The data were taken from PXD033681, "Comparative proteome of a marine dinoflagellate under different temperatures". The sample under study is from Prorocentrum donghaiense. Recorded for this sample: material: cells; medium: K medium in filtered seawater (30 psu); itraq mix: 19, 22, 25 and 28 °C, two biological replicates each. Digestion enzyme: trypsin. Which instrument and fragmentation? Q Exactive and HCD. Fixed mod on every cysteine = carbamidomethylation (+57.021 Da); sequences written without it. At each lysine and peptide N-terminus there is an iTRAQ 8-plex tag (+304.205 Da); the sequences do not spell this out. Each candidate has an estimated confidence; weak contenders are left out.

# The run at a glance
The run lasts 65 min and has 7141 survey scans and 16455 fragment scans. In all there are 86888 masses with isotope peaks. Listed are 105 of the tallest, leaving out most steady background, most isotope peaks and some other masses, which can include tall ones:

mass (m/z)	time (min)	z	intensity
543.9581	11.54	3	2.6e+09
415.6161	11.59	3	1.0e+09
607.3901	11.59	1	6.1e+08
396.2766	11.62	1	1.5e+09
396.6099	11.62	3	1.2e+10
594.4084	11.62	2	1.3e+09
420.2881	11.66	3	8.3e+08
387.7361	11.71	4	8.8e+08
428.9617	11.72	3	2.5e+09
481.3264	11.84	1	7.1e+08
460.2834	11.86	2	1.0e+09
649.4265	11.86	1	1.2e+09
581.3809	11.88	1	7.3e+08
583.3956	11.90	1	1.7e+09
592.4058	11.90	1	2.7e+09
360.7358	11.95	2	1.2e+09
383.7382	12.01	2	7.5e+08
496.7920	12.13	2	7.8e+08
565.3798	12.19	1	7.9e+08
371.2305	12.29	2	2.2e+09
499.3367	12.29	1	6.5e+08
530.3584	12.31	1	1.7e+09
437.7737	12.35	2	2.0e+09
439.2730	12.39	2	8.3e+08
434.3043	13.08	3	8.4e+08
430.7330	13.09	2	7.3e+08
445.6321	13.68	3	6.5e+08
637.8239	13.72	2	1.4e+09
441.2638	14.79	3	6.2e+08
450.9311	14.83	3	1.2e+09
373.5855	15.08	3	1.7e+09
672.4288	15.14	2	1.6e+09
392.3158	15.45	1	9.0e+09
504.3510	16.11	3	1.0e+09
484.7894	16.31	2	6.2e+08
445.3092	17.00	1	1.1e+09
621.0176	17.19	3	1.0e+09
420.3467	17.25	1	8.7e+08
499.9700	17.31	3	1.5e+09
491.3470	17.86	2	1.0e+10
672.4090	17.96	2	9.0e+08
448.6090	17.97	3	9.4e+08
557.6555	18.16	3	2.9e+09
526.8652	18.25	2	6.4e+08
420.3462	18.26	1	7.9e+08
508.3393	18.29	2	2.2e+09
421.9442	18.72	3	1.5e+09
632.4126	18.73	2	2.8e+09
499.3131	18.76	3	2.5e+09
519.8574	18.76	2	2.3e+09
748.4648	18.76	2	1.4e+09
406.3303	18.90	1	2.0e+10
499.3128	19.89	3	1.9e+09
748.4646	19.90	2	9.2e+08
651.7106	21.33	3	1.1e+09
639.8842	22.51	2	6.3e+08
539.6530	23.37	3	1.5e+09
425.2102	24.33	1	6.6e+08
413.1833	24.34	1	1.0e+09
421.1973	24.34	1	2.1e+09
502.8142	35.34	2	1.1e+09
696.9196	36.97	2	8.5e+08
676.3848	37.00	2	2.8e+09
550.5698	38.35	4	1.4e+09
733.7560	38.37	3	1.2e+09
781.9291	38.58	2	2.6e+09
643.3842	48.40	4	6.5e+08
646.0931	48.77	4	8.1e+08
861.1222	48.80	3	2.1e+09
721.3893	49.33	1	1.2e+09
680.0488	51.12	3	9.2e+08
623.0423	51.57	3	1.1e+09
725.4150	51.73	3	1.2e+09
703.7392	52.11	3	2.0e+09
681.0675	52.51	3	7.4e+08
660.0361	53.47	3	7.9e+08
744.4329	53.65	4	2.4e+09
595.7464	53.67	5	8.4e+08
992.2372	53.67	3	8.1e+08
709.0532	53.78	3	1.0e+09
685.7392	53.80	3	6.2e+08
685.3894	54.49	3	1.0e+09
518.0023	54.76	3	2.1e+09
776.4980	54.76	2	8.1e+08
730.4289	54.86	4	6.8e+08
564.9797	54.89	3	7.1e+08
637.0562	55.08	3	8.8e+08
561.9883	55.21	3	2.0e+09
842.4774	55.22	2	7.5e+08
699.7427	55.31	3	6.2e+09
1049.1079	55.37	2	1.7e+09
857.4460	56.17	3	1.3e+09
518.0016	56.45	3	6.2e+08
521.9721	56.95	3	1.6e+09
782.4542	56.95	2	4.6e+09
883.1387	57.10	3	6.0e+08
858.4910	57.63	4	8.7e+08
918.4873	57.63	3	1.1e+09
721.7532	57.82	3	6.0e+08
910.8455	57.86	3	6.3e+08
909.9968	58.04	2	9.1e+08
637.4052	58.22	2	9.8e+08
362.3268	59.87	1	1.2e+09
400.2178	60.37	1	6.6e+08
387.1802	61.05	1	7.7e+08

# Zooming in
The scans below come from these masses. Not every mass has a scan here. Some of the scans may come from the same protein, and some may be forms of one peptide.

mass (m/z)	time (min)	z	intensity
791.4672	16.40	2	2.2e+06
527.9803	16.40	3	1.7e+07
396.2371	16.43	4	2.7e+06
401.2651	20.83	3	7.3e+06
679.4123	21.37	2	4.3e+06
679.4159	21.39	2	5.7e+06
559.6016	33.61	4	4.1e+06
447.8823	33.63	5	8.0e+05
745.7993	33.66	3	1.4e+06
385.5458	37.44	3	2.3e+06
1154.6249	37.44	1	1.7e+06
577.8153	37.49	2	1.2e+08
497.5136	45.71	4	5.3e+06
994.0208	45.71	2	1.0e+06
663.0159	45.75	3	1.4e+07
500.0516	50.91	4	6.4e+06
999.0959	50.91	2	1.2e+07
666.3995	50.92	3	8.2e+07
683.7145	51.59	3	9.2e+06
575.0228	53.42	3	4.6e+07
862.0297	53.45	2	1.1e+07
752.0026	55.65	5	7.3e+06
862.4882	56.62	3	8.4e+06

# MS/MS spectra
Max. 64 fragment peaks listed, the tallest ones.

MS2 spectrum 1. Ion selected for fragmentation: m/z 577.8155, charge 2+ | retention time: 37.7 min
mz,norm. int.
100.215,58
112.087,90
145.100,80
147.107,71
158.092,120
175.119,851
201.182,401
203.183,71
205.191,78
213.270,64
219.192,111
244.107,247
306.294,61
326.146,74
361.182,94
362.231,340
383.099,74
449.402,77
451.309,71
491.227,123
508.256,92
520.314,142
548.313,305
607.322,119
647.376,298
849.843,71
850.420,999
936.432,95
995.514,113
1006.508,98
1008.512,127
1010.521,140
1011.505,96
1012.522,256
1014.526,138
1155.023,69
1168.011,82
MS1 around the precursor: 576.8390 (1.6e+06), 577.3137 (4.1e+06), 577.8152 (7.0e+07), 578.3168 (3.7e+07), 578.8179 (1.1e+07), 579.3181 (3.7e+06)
Call: GWVFGER [fairly high, 95%]
From: SH3 domain-containing protein (PCOR1329_LOCUS83638, A0ABN9Y8Y5, Prorocentrum cordatum)
Peaks accounted for: 112.09 (imm. R-NH3) | 158.09 (y1-NH3) | 175.12 (y1) | 361.18 (y3) | 362.23 (b1) | 491.23 (y4-NH3) | 508.26 (y4) | 520.31 (a2) | 548.31 (b2) | 607.32 (y5) | 647.38 (b3)

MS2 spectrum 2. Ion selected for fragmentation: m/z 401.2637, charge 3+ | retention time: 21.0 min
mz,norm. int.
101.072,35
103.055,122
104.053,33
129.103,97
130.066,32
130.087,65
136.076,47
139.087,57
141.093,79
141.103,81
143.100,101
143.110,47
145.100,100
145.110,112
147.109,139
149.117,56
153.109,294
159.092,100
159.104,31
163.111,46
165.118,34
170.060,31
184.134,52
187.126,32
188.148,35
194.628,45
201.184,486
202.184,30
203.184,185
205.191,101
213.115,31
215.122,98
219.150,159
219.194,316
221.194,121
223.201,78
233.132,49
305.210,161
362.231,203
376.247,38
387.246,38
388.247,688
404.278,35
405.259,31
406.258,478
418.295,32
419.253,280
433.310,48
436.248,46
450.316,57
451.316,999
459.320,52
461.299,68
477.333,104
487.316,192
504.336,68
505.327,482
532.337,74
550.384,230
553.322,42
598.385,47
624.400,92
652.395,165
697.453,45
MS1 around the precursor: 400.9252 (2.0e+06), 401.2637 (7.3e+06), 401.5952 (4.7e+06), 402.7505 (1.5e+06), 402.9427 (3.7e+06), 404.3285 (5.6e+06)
Call: unidentified

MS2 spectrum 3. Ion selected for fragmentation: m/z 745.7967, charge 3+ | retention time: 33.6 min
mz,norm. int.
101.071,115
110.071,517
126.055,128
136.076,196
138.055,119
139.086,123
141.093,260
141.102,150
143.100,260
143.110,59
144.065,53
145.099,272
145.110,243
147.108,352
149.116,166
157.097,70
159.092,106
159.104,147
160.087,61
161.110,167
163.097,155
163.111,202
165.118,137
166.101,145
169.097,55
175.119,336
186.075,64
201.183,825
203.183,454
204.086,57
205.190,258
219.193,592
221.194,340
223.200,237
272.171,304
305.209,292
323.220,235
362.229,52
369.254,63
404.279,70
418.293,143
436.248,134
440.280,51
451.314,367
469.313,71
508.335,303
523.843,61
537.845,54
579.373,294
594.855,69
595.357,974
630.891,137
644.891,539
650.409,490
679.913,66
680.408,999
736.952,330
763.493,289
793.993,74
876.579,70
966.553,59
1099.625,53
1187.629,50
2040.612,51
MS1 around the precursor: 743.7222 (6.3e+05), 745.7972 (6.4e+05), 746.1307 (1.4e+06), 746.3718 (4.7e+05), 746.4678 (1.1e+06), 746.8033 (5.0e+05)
Call: KVTHDVALIAAGK [fairly high, 90%]
From: GDP-mannose 4,6-dehydratase (PCOR1329_LOCUS30541, A0ABN9SLA0, Prorocentrum cordatum)
Peaks accounted for: 110.07 (imm. H) | 305.21 (tag ion) | 369.25 (b1²⁺) | 451.31 (y1) | 469.31 (b3²⁺) | 508.34 (y2) | 523.84 (y8²⁺) | 537.85 (b4²⁺) | 579.37 (y3) | 595.36 (b5²⁺) | 644.89 (b6²⁺) | 650.41 (y4) | 680.41 (b7²⁺) | 736.95 (b8²⁺) | 763.49 (y5) | 876.58 (y6)

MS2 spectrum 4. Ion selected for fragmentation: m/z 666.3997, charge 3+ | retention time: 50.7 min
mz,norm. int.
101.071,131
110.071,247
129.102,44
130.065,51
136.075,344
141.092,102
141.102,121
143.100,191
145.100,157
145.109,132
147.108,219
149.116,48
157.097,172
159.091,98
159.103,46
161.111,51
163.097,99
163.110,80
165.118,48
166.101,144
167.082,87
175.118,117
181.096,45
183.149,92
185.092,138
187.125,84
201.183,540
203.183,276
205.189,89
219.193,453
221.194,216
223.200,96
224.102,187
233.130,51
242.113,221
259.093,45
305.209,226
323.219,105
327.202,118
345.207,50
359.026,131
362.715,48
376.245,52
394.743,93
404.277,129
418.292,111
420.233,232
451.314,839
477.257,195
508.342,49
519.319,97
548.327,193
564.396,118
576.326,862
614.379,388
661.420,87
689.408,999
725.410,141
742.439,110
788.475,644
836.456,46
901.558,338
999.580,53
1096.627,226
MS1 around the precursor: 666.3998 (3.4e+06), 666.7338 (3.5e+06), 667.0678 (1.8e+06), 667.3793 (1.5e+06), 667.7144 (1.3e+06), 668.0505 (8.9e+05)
Call: EGVVVLPSGLQYK [high, 99%]
From: peptidylprolyl isomerase (PCOR1329_LOCUS50585, A0ABN9US35, Prorocentrum cordatum)
Peaks accounted for: 101.07 (imm. Q) | 136.08 (imm. Y) | 224.10 (internal-PSG-H2O) | 242.11 (internal-PSG) | 305.21 (tag ion) | 451.31 (y1) | 614.38 (y2) | 689.41 (b4) | 725.41 (y3-NH3) | 742.44 (y3) | 788.48 (b5) | 901.56 (b6) | 999.58 (y6) | 1096.63 (y7)

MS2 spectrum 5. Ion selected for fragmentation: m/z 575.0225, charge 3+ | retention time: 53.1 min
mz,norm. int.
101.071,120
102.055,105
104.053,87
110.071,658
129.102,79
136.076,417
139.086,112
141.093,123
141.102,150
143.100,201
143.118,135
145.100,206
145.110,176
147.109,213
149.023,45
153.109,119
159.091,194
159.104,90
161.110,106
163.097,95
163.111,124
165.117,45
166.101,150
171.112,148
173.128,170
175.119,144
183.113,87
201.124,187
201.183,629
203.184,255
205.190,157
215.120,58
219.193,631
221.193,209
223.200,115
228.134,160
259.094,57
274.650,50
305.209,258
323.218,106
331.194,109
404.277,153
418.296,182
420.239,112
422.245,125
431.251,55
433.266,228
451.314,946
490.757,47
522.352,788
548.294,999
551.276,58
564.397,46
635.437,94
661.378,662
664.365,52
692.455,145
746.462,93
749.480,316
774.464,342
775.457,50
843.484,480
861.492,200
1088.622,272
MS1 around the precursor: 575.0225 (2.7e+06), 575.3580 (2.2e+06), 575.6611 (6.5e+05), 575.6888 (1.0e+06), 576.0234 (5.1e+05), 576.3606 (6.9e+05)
Call: QDLLSLGGLAK [high, 99%]
From: phenylalanine--tRNA ligase (PCOR1329_LOCUS10351, A0ABN9QH69, Prorocentrum cordatum)
Peaks accounted for: 101.07 (imm. Q) | 228.13 (internal-LGG) | 305.21 (tag ion) | 433.27 (b1) | 451.31 (y1) | 522.35 (y2) | 548.29 (b2) | 635.44 (y3) | 661.38 (b3) | 692.46 (y4) | 746.46 (a4) | 749.48 (y5) | 774.46 (b4) | 843.48 (b5-H2O) | 861.49 (b5) | 1088.62 (b8)

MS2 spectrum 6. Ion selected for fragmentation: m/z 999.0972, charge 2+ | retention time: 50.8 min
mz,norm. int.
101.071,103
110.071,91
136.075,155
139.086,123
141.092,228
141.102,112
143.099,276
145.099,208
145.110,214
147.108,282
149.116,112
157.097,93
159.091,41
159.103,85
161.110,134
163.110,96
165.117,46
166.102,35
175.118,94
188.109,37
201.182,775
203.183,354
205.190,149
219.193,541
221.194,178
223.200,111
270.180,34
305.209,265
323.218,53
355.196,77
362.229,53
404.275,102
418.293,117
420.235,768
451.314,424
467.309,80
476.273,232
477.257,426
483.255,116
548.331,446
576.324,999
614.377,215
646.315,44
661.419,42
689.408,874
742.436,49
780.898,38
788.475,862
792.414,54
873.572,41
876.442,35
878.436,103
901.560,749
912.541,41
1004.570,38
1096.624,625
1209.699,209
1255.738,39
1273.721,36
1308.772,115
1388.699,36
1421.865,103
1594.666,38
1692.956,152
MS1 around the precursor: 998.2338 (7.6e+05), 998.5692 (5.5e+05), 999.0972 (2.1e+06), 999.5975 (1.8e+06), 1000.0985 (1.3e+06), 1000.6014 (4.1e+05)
The same neutral mass as scan 4, at another charge and at about the same time. Shared peaks include scan 4's b4, b5, b6, y1, y2, y3 and y7.
Call: EGVVVLPSGLQYK [high, 99%]
From: peptidylprolyl isomerase (PCOR1329_LOCUS50585, A0ABN9US35, Prorocentrum cordatum)
Peaks accounted for: 101.07 (imm. Q) | 136.08 (imm. Y) | 305.21 (tag ion) | 355.20 (internal-LPSG) | 451.31 (y1) | 483.26 (internal-PSGLQ) | 614.38 (y2) | 646.32 (internal-PSGLQY) | 689.41 (b4) | 742.44 (y3) | 788.48 (b5) | 901.56 (b6) | 912.54 (y5) | 1096.62 (y7) | 1209.70 (y8) | 1255.74 (b10) | 1308.77 (y9)

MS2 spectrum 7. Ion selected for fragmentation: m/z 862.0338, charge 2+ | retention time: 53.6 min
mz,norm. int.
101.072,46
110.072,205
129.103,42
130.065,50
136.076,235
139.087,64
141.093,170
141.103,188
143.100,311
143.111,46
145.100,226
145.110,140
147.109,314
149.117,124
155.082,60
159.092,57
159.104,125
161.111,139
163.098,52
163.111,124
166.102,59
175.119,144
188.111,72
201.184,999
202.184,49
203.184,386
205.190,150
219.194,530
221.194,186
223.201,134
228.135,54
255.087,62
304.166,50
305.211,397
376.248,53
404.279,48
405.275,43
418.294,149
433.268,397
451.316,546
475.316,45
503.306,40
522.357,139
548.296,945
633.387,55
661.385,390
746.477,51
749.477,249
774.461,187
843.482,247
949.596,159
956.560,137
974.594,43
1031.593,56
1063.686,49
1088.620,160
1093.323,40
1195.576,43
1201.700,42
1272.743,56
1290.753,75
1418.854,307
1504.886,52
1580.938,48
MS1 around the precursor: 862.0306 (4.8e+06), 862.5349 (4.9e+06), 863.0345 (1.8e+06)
Same neutral mass as scan 5, at another charge and at about the same time. Recurring here: scan 5's b1, b2, b3, b4, b8, y1, y2 and y5.
Call: QDLLSLGGLAK [high, 99%]
From: phenylalanine--tRNA ligase (PCOR1329_LOCUS10351, A0ABN9QH69, Prorocentrum cordatum)
Peaks accounted for: 101.07 (imm. Q) | 228.14 (internal-LGG) | 305.21 (tag ion) | 405.28 (a1) | 433.27 (b1) | 451.32 (y1) | 522.36 (y2) | 548.30 (b2) | 633.39 (a3) | 661.39 (b3) | 749.48 (y5) | 774.46 (b4) | 843.48 (b5-H2O) | 949.60 (y7) | 956.56 (b6-H2O) | 974.59 (b6) | 1031.59 (b7) | 1088.62 (b8) | 1201.70 (b9) | 1272.74 (b10)

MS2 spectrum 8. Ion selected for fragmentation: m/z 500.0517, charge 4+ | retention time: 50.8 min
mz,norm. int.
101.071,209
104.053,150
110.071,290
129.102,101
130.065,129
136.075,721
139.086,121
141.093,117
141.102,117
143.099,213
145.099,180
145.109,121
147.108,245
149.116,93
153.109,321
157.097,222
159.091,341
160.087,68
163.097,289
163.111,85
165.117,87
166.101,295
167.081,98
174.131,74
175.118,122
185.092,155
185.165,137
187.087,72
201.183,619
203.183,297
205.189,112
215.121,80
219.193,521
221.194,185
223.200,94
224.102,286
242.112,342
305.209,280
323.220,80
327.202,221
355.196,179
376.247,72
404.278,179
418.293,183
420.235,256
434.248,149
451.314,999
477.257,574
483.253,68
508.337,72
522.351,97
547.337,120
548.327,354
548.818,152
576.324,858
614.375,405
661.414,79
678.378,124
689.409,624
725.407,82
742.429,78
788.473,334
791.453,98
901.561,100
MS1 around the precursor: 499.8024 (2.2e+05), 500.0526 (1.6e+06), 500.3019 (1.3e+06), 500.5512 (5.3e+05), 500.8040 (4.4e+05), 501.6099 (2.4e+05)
The same neutral mass as scan 4, at another charge and at about the same time. Shared peaks include that scan's b4, b5, b6, y1, y2 and y3.
Call: EGVVVLPSGLQYK [high, 99%]
From: peptidylprolyl isomerase (PCOR1329_LOCUS50585, A0ABN9US35, Prorocentrum cordatum)
Peaks accounted for: 101.07 (imm. Q) | 136.08 (imm. Y) | 224.10 (internal-PSG-H2O) | 242.11 (internal-PSG) | 305.21 (tag ion) | 355.20 (internal-LPSG) | 434.25 (b1) | 451.31 (y1) | 483.25 (internal-PSGLQ) | 548.82 (y7²⁺) | 614.38 (y2) | 661.41 (a4) | 689.41 (b4) | 725.41 (y3-NH3) | 742.43 (y3) | 788.47 (b5) | 901.56 (b6)

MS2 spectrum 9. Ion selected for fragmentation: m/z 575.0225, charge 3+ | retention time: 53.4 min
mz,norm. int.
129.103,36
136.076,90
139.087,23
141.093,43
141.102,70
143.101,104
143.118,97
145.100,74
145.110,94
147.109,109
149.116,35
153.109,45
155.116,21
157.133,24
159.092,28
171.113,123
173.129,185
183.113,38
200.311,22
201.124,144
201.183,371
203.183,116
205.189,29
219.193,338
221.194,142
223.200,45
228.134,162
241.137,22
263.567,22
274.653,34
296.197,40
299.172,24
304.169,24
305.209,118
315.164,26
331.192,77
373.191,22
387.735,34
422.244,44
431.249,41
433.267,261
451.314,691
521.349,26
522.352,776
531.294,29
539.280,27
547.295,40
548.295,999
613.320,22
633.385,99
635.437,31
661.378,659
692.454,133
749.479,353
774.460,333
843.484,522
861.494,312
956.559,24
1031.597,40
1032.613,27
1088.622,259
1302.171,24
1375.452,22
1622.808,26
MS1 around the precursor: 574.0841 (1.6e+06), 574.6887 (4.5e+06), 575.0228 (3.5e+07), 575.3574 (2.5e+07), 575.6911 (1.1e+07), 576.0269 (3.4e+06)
Same precursor as scan 5 and at about the same time. The peaks in common include that scan's b4, b5, b8, y1, y2, y3, y4 and y5.
Call: QDLLSLGGLAK [high, 99%]
From: phenylalanine--tRNA ligase (PCOR1329_LOCUS10351, A0ABN9QH69, Prorocentrum cordatum)
Peaks accounted for: 143.12 (internal-LG-CO) | 171.11 (internal-LG) | 173.13 (internal-LS-CO) | 183.11 (internal-LS-H2O) | 201.12 (internal-LS) | 228.13 (internal-LGG) | 299.17 (internal-GGLA) | 305.21 (tag ion) | 315.16 (internal-SLGG) | 433.27 (b1) | 451.31 (y1) | 522.35 (y2) | 548.30 (b2) | 633.39 (a3) | 635.44 (y3) | 661.38 (b3) | 692.45 (y4) | 749.48 (y5) | 774.46 (b4) | 843.48 (b5-H2O) | 861.49 (b5) | 956.56 (b6-H2O) | 1031.60 (b7) | 1088.62 (b8)

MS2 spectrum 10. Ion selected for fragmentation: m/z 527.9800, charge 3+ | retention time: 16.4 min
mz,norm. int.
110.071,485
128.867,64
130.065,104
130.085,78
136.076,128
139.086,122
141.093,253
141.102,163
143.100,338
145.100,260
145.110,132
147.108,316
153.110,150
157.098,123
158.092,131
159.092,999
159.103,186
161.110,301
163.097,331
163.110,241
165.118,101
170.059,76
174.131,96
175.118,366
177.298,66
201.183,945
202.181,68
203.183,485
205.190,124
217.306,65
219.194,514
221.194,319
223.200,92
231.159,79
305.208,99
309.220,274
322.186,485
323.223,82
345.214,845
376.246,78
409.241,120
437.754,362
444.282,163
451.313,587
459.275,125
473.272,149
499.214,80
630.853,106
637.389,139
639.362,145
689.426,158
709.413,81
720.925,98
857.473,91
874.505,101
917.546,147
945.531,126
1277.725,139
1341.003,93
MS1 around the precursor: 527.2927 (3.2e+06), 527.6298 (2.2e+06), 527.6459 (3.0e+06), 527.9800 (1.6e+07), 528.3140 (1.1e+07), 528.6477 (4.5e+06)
Call: RIDQGAWK [fairly high, 85%]
From: Malonyl-CoA:ACP transacylase (MAT) domain-containing protein (PCOR1329_LOCUS12127, A0ABN9QI17, Prorocentrum cordatum)
Peaks accounted for: 159.09 (imm. W) | 231.16 (b1²⁺) | 305.21 (tag ion) | 345.21 (b3²⁺) | 409.24 (b4²⁺) | 437.75 (b5²⁺) | 451.31 (y1) | 473.27 (b6²⁺) | 637.39 (y2) | 689.43 (b3) | 857.47 (b5-NH3) | 874.51 (b5) | 917.55 (a6) | 945.53 (b6)

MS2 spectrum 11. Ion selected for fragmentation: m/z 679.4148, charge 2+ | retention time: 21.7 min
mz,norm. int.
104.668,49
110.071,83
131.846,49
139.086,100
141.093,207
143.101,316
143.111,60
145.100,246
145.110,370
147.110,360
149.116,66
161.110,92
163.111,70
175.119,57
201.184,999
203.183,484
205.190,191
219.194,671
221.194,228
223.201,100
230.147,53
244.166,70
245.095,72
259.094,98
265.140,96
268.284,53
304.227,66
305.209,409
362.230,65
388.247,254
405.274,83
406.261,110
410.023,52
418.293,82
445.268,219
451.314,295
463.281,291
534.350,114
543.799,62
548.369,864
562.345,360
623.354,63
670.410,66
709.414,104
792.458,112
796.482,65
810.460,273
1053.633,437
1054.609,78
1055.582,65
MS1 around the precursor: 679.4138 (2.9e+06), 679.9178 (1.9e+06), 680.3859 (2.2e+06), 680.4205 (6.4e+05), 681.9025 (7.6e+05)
Call: TGVFTPK [high, 99%]
From: phenylalanine--tRNA ligase (PCOR1329_LOCUS10351, A0ABN9QH69, Prorocentrum cordatum)
Peaks accounted for: 305.21 (tag ion) | 406.26 (b1) | 445.27 (b2-H2O) | 451.31 (y1) | 463.28 (b2) | 534.35 (a3) | 548.37 (y2) | 562.35 (b3) | 670.41 (precursor-H2O²⁺) | 709.41 (b4) | 792.46 (b5-H2O) | 796.48 (y4) | 810.46 (b5)

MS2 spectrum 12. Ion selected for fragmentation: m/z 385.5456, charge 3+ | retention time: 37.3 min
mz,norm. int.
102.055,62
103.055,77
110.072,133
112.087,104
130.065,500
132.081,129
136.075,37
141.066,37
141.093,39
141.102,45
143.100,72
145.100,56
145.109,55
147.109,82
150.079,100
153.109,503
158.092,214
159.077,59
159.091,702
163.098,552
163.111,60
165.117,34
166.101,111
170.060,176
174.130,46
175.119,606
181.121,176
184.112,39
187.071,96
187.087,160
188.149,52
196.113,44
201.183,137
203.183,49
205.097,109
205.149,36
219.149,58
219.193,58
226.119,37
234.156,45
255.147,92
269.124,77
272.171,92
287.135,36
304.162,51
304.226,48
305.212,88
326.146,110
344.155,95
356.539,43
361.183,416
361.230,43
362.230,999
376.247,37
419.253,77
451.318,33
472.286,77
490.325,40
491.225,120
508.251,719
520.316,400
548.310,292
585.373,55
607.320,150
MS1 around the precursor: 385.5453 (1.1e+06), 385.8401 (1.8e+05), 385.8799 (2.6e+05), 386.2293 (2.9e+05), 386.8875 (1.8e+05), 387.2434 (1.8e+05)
Same neutral mass as scan 1, in a different charge state and at about the same time. Recurring here: scan 1's b1, b2, y1, y3, y4 and y5.
Call: GWVFGER [high, 99%]
From: SH3 domain-containing protein (PCOR1329_LOCUS83638, A0ABN9Y8Y5, Prorocentrum cordatum)
Peaks accounted for: 102.06 (imm. E) | 112.09 (imm. R-NH3) | 158.09 (y1-NH3) | 159.08 (internal-GE-CO) | 159.09 (imm. W) | 175.12 (y1) | 187.07 (internal-GE) | 205.10 (internal-FG) | 287.14 (y2-NH3) | 304.16 (y2) | 305.21 (tag ion) | 344.16 (y3-NH3) | 361.18 (y3) | 362.23 (b1) | 491.23 (y4-NH3) | 508.25 (y4) | 520.32 (a2) | 548.31 (b2) | 607.32 (y5)

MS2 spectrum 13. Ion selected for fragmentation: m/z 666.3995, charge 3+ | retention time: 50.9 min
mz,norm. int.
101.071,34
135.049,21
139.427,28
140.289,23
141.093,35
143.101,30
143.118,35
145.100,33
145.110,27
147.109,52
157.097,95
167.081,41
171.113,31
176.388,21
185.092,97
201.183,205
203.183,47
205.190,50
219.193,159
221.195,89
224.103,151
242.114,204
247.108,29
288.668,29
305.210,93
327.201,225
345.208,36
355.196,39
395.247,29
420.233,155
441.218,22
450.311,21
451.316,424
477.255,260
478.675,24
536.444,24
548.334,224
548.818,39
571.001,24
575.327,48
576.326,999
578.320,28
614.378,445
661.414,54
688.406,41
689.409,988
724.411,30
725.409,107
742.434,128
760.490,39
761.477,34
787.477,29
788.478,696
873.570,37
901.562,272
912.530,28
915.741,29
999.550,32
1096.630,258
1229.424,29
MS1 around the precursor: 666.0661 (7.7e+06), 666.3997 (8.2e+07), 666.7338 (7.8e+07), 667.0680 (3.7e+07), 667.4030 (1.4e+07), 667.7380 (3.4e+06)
The same precursor as scan 4 and at about the same time. Recurring here: scan 4's b4, b5, b6, y1, y2, y3 and y7.
Call: EGVVVLPSGLQYK [high, 99%]
From: peptidylprolyl isomerase (PCOR1329_LOCUS50585, A0ABN9US35, Prorocentrum cordatum)
Peaks accounted for: 101.07 (imm. Q) | 143.12 (internal-GL-CO) | 157.10 (internal-GV) | 167.08 (internal-PS-H2O) | 171.11 (internal-GL) | 185.09 (internal-PS) | 224.10 (internal-PSG-H2O) | 242.11 (internal-PSG) | 305.21 (tag ion) | 355.20 (internal-LPSG) | 451.32 (y1) | 548.82 (y7²⁺) | 614.38 (y2) | 661.41 (a4) | 689.41 (b4) | 725.41 (y3-NH3) | 742.43 (y3) | 788.48 (b5) | 873.57 (a6) | 901.56 (b6) | 912.53 (y5) | 1096.63 (y7)

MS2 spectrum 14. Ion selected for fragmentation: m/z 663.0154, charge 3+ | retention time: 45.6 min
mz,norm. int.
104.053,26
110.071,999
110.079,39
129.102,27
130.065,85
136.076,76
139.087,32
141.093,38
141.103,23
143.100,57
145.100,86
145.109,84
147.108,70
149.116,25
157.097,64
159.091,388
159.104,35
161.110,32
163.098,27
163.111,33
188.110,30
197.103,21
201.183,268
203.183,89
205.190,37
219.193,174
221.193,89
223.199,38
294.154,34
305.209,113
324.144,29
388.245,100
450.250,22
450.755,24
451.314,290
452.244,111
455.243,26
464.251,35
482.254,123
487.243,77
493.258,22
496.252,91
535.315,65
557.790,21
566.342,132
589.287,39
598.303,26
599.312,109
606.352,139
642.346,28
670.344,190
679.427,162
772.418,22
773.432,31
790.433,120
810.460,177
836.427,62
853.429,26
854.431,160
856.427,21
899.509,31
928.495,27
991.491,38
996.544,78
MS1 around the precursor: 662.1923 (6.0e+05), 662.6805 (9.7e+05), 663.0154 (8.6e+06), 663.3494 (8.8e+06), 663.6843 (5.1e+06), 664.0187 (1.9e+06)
Call: M[+15.9949]FAPSHWMLDK [high, 99%]
From: 40S ribosomal protein S4 (PCOR1329_LOCUS21485, A0ABN9RRE6, Prorocentrum cordatum)
Peaks accounted for: 104.05 (imm. M) | 110.07 (imm. H) | 159.09 (imm. W) | 305.21 (tag ion) | 324.14 (internal-HW) | 451.31 (y1) | 452.24 (b1) | 487.24 (b6-H2O²⁺) | 496.25 (b6²⁺) | 535.32 (b2-CH4SO) | 566.34 (y2) | 589.29 (b7²⁺) | 599.31 (b2) | 606.35 (b3-CH4SO) | 642.35 (a3) | 670.34 (b3) | 679.43 (y3) | 790.43 (b5-CH4SO) | 810.46 (y4) | 836.43 (b5-H2O) | 854.43 (b5) | 991.49 (b6) | 996.54 (y5)

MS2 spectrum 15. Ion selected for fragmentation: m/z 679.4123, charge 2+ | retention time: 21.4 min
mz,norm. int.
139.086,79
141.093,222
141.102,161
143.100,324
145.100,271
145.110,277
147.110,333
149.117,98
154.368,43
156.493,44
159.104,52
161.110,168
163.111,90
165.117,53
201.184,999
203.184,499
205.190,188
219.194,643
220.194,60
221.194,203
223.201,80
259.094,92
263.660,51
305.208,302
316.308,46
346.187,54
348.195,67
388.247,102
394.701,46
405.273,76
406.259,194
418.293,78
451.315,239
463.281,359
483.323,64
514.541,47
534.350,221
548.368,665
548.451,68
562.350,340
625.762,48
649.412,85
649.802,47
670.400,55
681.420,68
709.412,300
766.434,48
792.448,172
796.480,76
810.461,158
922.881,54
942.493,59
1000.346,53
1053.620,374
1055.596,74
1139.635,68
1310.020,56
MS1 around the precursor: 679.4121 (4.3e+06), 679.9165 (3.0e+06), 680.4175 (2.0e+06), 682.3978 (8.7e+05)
Same precursor as scan 11 and at about the same time. Recurring here: that scan's b1, b2, b3, b4, b5, y1, y2 and y4.
Call: TGVFTPK [fairly high, 90%]
From: phenylalanine--tRNA ligase (PCOR1329_LOCUS10351, A0ABN9QH69, Prorocentrum cordatum)
Peaks accounted for: 305.21 (tag ion) | 406.26 (b1) | 451.32 (y1) | 463.28 (b2) | 534.35 (a3) | 548.37 (y2) | 562.35 (b3) | 649.41 (y3) | 670.40 (precursor-H2O²⁺) | 681.42 (a4) | 709.41 (b4) | 792.45 (b5-H2O) | 796.48 (y4) | 810.46 (b5)

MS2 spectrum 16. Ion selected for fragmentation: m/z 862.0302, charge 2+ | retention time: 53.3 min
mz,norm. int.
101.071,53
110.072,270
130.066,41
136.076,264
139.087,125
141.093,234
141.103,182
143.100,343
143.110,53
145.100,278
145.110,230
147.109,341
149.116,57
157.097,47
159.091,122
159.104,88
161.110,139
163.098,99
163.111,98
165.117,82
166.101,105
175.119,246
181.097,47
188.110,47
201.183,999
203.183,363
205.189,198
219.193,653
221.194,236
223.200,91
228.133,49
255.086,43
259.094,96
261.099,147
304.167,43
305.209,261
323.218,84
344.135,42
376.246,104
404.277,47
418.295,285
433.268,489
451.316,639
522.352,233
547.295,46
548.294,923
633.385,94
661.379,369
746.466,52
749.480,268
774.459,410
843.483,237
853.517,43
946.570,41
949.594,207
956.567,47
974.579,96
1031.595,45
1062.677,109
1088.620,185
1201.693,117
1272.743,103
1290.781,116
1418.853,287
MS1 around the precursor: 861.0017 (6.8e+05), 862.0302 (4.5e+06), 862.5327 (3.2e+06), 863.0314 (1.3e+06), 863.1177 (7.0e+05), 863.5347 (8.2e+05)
The same neutral mass as scan 5, at another charge and at about the same time. Recurring here: scan 5's b1, b2, b3, b4, b8, y1, y2 and y5.
Call: QDLLSLGGLAK [high, 99%]
From: phenylalanine--tRNA ligase (PCOR1329_LOCUS10351, A0ABN9QH69, Prorocentrum cordatum)
Peaks accounted for: 101.07 (imm. Q) | 228.13 (internal-LGG) | 305.21 (tag ion) | 433.27 (b1) | 451.32 (y1) | 522.35 (y2) | 548.29 (b2) | 633.39 (a3) | 661.38 (b3) | 746.47 (a4) | 749.48 (y5) | 774.46 (b4) | 843.48 (b5-H2O) | 853.52 (precursor-NH3²⁺) | 949.59 (y7) | 956.57 (b6-H2O) | 974.58 (b6) | 1031.60 (b7) | 1062.68 (y8) | 1088.62 (b8) | 1201.69 (b9) | 1272.74 (b10) | 1290.78 (y10)

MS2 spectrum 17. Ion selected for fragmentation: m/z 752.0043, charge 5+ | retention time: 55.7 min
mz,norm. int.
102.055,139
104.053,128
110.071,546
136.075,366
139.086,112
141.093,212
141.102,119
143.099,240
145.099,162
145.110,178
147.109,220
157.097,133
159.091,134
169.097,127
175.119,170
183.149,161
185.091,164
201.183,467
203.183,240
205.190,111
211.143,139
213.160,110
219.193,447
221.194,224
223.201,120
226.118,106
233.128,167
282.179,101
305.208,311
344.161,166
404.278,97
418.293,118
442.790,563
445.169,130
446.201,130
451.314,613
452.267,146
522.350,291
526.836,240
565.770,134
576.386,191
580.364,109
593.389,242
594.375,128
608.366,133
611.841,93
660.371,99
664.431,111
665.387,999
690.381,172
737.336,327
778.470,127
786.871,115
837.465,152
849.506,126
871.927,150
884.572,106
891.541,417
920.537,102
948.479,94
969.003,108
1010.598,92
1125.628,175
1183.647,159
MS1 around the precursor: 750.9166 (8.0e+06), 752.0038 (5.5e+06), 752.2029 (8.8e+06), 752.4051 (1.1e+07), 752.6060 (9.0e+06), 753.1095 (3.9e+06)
Call: FKPAYNPYTEPSMEIFGFHPTLEK [fairly high, 90%]
From: phenylalanine--tRNA ligase (PCOR1329_LOCUS10351, A0ABN9QH69, Prorocentrum cordatum)
Peaks accounted for: 102.06 (imm. E) | 104.05 (imm. M) | 110.07 (imm. H) | 136.08 (imm. Y) | 305.21 (tag ion) | 442.79 (b2²⁺) | 445.17 (internal-EPSM) | 446.20 (internal-PAYN) | 451.31 (y1) | 526.84 (b4²⁺) | 580.36 (y2) | 608.37 (b5²⁺) | 665.39 (b6²⁺) | 690.38 (y9²⁺) | 837.47 (b9-NH3²⁺) | 884.57 (b2) | 891.54 (y5) | 969.00 (y14²⁺) | 1010.60 (y6-H2O)

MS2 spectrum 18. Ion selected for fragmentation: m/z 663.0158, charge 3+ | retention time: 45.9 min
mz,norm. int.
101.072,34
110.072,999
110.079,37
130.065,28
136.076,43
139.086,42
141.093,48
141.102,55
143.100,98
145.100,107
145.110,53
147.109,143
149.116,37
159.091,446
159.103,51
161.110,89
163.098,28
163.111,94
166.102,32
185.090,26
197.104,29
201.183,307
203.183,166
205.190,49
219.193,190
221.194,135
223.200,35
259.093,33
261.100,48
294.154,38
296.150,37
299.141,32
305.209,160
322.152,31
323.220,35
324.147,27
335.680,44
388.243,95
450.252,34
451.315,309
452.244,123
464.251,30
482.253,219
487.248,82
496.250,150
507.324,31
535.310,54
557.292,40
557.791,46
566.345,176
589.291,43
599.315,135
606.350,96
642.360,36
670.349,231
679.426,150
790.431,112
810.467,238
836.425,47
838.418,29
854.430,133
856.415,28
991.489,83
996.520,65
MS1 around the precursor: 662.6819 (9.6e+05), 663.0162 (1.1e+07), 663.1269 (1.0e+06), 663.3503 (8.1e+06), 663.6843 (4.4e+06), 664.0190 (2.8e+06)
Same precursor as scan 14 and at about the same time. Shared peaks include scan 14's b5, b6, b6²⁺, b7²⁺, y1, y2, y3 and y4.
Call: M[+15.9949]FAPSHWMLDK [high, 99%]
From: 40S ribosomal protein S4 (PCOR1329_LOCUS21485, A0ABN9RRE6, Prorocentrum cordatum)
Peaks accounted for: 110.07 (imm. H) | 159.09 (imm. W) | 185.09 (internal-PS) | 296.15 (internal-HW-CO) | 305.21 (tag ion) | 322.15 (internal-PSH) | 324.15 (internal-HW) | 451.32 (y1) | 452.24 (b1) | 487.25 (b6-H2O²⁺) | 496.25 (b6²⁺) | 566.35 (y2) | 589.29 (b7²⁺) | 599.32 (b2) | 606.35 (b3-CH4SO) | 642.36 (a3) | 670.35 (b3) | 679.43 (y3) | 790.43 (b5-CH4SO) | 810.47 (y4) | 836.43 (b5-H2O) | 854.43 (b5) | 991.49 (b6)

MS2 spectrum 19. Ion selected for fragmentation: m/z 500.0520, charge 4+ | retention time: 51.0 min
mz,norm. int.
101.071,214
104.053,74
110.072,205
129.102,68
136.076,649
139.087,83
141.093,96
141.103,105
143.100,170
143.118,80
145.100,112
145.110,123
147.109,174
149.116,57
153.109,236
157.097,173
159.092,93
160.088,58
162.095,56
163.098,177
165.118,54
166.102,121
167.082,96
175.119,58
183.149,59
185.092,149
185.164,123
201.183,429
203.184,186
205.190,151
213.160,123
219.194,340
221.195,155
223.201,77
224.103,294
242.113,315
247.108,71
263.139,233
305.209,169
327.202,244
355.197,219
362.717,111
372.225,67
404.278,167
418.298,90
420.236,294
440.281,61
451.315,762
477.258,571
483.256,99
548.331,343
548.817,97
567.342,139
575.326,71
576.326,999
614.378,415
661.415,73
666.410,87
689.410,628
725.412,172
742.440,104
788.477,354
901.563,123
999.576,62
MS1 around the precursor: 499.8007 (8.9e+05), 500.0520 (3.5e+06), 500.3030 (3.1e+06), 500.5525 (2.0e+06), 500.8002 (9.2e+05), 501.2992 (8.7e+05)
Same neutral mass as scan 6, in a different charge state and at about the same time. The peaks in common include that scan's b4, b5, b6, y1, y2 and y3.
Call: EGVVVLPSGLQYK [high, 99%]
From: peptidylprolyl isomerase (PCOR1329_LOCUS50585, A0ABN9US35, Prorocentrum cordatum)
Peaks accounted for: 101.07 (imm. Q) | 136.08 (imm. Y) | 224.10 (internal-PSG-H2O) | 242.11 (internal-PSG) | 305.21 (tag ion) | 355.20 (internal-LPSG) | 451.32 (y1) | 483.26 (internal-PSGLQ) | 548.82 (y7²⁺) | 614.38 (y2) | 661.42 (a4) | 689.41 (b4) | 725.41 (y3-NH3) | 742.44 (y3) | 788.48 (b5) | 901.56 (b6) | 999.58 (y6)

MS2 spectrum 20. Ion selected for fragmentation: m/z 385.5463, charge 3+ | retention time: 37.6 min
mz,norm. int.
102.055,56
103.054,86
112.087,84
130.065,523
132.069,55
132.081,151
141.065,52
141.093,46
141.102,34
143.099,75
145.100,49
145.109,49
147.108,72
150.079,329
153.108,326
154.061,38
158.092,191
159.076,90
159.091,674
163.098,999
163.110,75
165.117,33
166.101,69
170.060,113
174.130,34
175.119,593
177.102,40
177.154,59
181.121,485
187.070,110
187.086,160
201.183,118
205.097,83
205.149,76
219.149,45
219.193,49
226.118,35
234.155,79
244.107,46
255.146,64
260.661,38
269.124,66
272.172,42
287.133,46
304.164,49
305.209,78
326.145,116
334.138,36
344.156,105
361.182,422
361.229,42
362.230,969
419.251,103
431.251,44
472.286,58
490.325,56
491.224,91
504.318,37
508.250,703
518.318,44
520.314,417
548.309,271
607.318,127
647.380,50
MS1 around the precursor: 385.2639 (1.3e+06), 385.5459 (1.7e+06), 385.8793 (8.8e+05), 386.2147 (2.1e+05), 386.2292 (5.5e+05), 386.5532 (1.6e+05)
Same neutral mass as scan 1, at another charge and at about the same time. Shared peaks include that scan's b1, b2, b3, y1, y3, y4 and y5.
Call: GWVFGER [high, 99%]
From: SH3 domain-containing protein (PCOR1329_LOCUS83638, A0ABN9Y8Y5, Prorocentrum cordatum)
Peaks accounted for: 102.06 (imm. E) | 112.09 (imm. R-NH3) | 158.09 (y1-NH3) | 159.08 (internal-GE-CO) | 159.09 (imm. W) | 175.12 (y1) | 177.10 (internal-FG-CO) | 187.07 (internal-GE) | 205.10 (internal-FG) | 287.13 (y2-NH3) | 304.16 (y2) | 334.14 (internal-FGE) | 344.16 (y3-NH3) | 361.18 (y3) | 362.23 (b1) | 491.22 (y4-NH3) | 508.25 (y4) | 520.31 (a2) | 548.31 (b2) | 607.32 (y5) | 647.38 (b3)

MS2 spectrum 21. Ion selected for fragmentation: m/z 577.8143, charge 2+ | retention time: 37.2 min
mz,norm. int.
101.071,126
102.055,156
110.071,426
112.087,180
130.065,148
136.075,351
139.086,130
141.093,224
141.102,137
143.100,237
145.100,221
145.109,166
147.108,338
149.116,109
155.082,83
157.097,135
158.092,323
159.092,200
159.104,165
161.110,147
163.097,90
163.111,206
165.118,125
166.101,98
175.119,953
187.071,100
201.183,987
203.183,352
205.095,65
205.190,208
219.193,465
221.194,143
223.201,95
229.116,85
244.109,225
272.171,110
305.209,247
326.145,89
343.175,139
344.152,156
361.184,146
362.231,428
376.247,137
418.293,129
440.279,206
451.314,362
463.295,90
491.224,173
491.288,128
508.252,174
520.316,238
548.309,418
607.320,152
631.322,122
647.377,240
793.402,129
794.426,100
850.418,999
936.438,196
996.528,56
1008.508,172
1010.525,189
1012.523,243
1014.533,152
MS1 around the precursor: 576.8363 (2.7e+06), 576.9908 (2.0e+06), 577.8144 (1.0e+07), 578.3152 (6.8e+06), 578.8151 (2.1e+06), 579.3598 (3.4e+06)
The same neutral mass as scan 12, in a different charge state and at about the same time. The peaks in common include that scan's b1, b2, y1, y3, y4 and y5.
Call: GWVFGER [fairly high, 95%]
From: SH3 domain-containing protein (PCOR1329_LOCUS83638, A0ABN9Y8Y5, Prorocentrum cordatum)
Peaks accounted for: 102.06 (imm. E) | 112.09 (imm. R-NH3) | 158.09 (y1-NH3) | 159.09 (imm. W) | 175.12 (y1) | 343.18 (y3-H2O) | 344.15 (y3-NH3) | 361.18 (y3) | 362.23 (b1) | 491.22 (y4-NH3) | 508.25 (y4) | 520.32 (a2) | 548.31 (b2) | 607.32 (y5) | 647.38 (b3) | 793.40 (y6)

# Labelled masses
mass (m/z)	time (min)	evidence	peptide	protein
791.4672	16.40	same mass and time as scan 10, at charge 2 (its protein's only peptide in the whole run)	RIDQGAWK	Malonyl-CoA:ACP transacylase (MAT) domain-containing protein (A0ABN9QI17) (rests on one peptide)
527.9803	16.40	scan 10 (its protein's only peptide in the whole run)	RIDQGAWK	Malonyl-CoA:ACP transacylase (MAT) domain-containing protein (A0ABN9QI17) (rests on one peptide)
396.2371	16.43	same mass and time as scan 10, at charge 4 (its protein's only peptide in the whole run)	RIDQGAWK	Malonyl-CoA:ACP transacylase (MAT) domain-containing protein (A0ABN9QI17) (rests on one peptide)
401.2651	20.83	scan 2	unlabelled	-
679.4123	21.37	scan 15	TGVFTPK	phenylalanine--tRNA ligase (A0ABN9QH69)
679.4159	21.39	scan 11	TGVFTPK	phenylalanine--tRNA ligase (A0ABN9QH69)
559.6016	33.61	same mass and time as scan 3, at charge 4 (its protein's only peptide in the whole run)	KVTHDVALIAAGK	GDP-mannose 4,6-dehydratase (A0ABN9SLA0) (rests on one peptide)
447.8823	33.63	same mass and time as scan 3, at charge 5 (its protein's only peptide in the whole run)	KVTHDVALIAAGK	GDP-mannose 4,6-dehydratase (A0ABN9SLA0) (rests on one peptide)
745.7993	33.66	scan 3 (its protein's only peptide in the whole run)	KVTHDVALIAAGK	GDP-mannose 4,6-dehydratase (A0ABN9SLA0) (rests on one peptide)
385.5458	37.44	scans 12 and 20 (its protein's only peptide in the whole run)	GWVFGER	SH3 domain-containing protein (A0ABN9Y8Y5) (rests on one peptide)
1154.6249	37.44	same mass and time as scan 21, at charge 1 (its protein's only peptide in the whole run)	GWVFGER	SH3 domain-containing protein (A0ABN9Y8Y5) (rests on one peptide)
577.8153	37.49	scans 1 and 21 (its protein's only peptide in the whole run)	GWVFGER	SH3 domain-containing protein (A0ABN9Y8Y5) (rests on one peptide)
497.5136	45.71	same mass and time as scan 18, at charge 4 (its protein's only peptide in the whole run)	M[+15.9949]FAPSHWMLDK	40S ribosomal protein S4 (A0ABN9RRE6) (rests on one peptide)
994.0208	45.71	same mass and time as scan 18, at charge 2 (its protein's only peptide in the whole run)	M[+15.9949]FAPSHWMLDK	40S ribosomal protein S4 (A0ABN9RRE6) (rests on one peptide)
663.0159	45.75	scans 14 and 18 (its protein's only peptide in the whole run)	M[+15.9949]FAPSHWMLDK	40S ribosomal protein S4 (A0ABN9RRE6) (rests on one peptide)
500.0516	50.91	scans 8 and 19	EGVVVLPSGLQYK	peptidylprolyl isomerase (A0ABN9US35)
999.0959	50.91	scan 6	EGVVVLPSGLQYK	peptidylprolyl isomerase (A0ABN9US35)
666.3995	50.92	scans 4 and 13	EGVVVLPSGLQYK	peptidylprolyl isomerase (A0ABN9US35)
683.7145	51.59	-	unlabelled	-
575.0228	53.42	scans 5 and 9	QDLLSLGGLAK	phenylalanine--tRNA ligase (A0ABN9QH69)
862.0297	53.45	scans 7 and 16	QDLLSLGGLAK	phenylalanine--tRNA ligase (A0ABN9QH69)
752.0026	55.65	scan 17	FKPAYNPYTEPSMEIFGFHPTLEK	phenylalanine--tRNA ligase (A0ABN9QH69)
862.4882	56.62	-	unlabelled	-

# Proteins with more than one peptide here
- Scans 5, 7, 9, 11, 15, 16 and 17: 3 peptides of phenylalanine--tRNA ligase (PCOR1329_LOCUS10351, A0ABN9QH69, Prorocentrum cordatum). These scans cover residues 421-431, 625-631 and 688-711 of its 785 residues.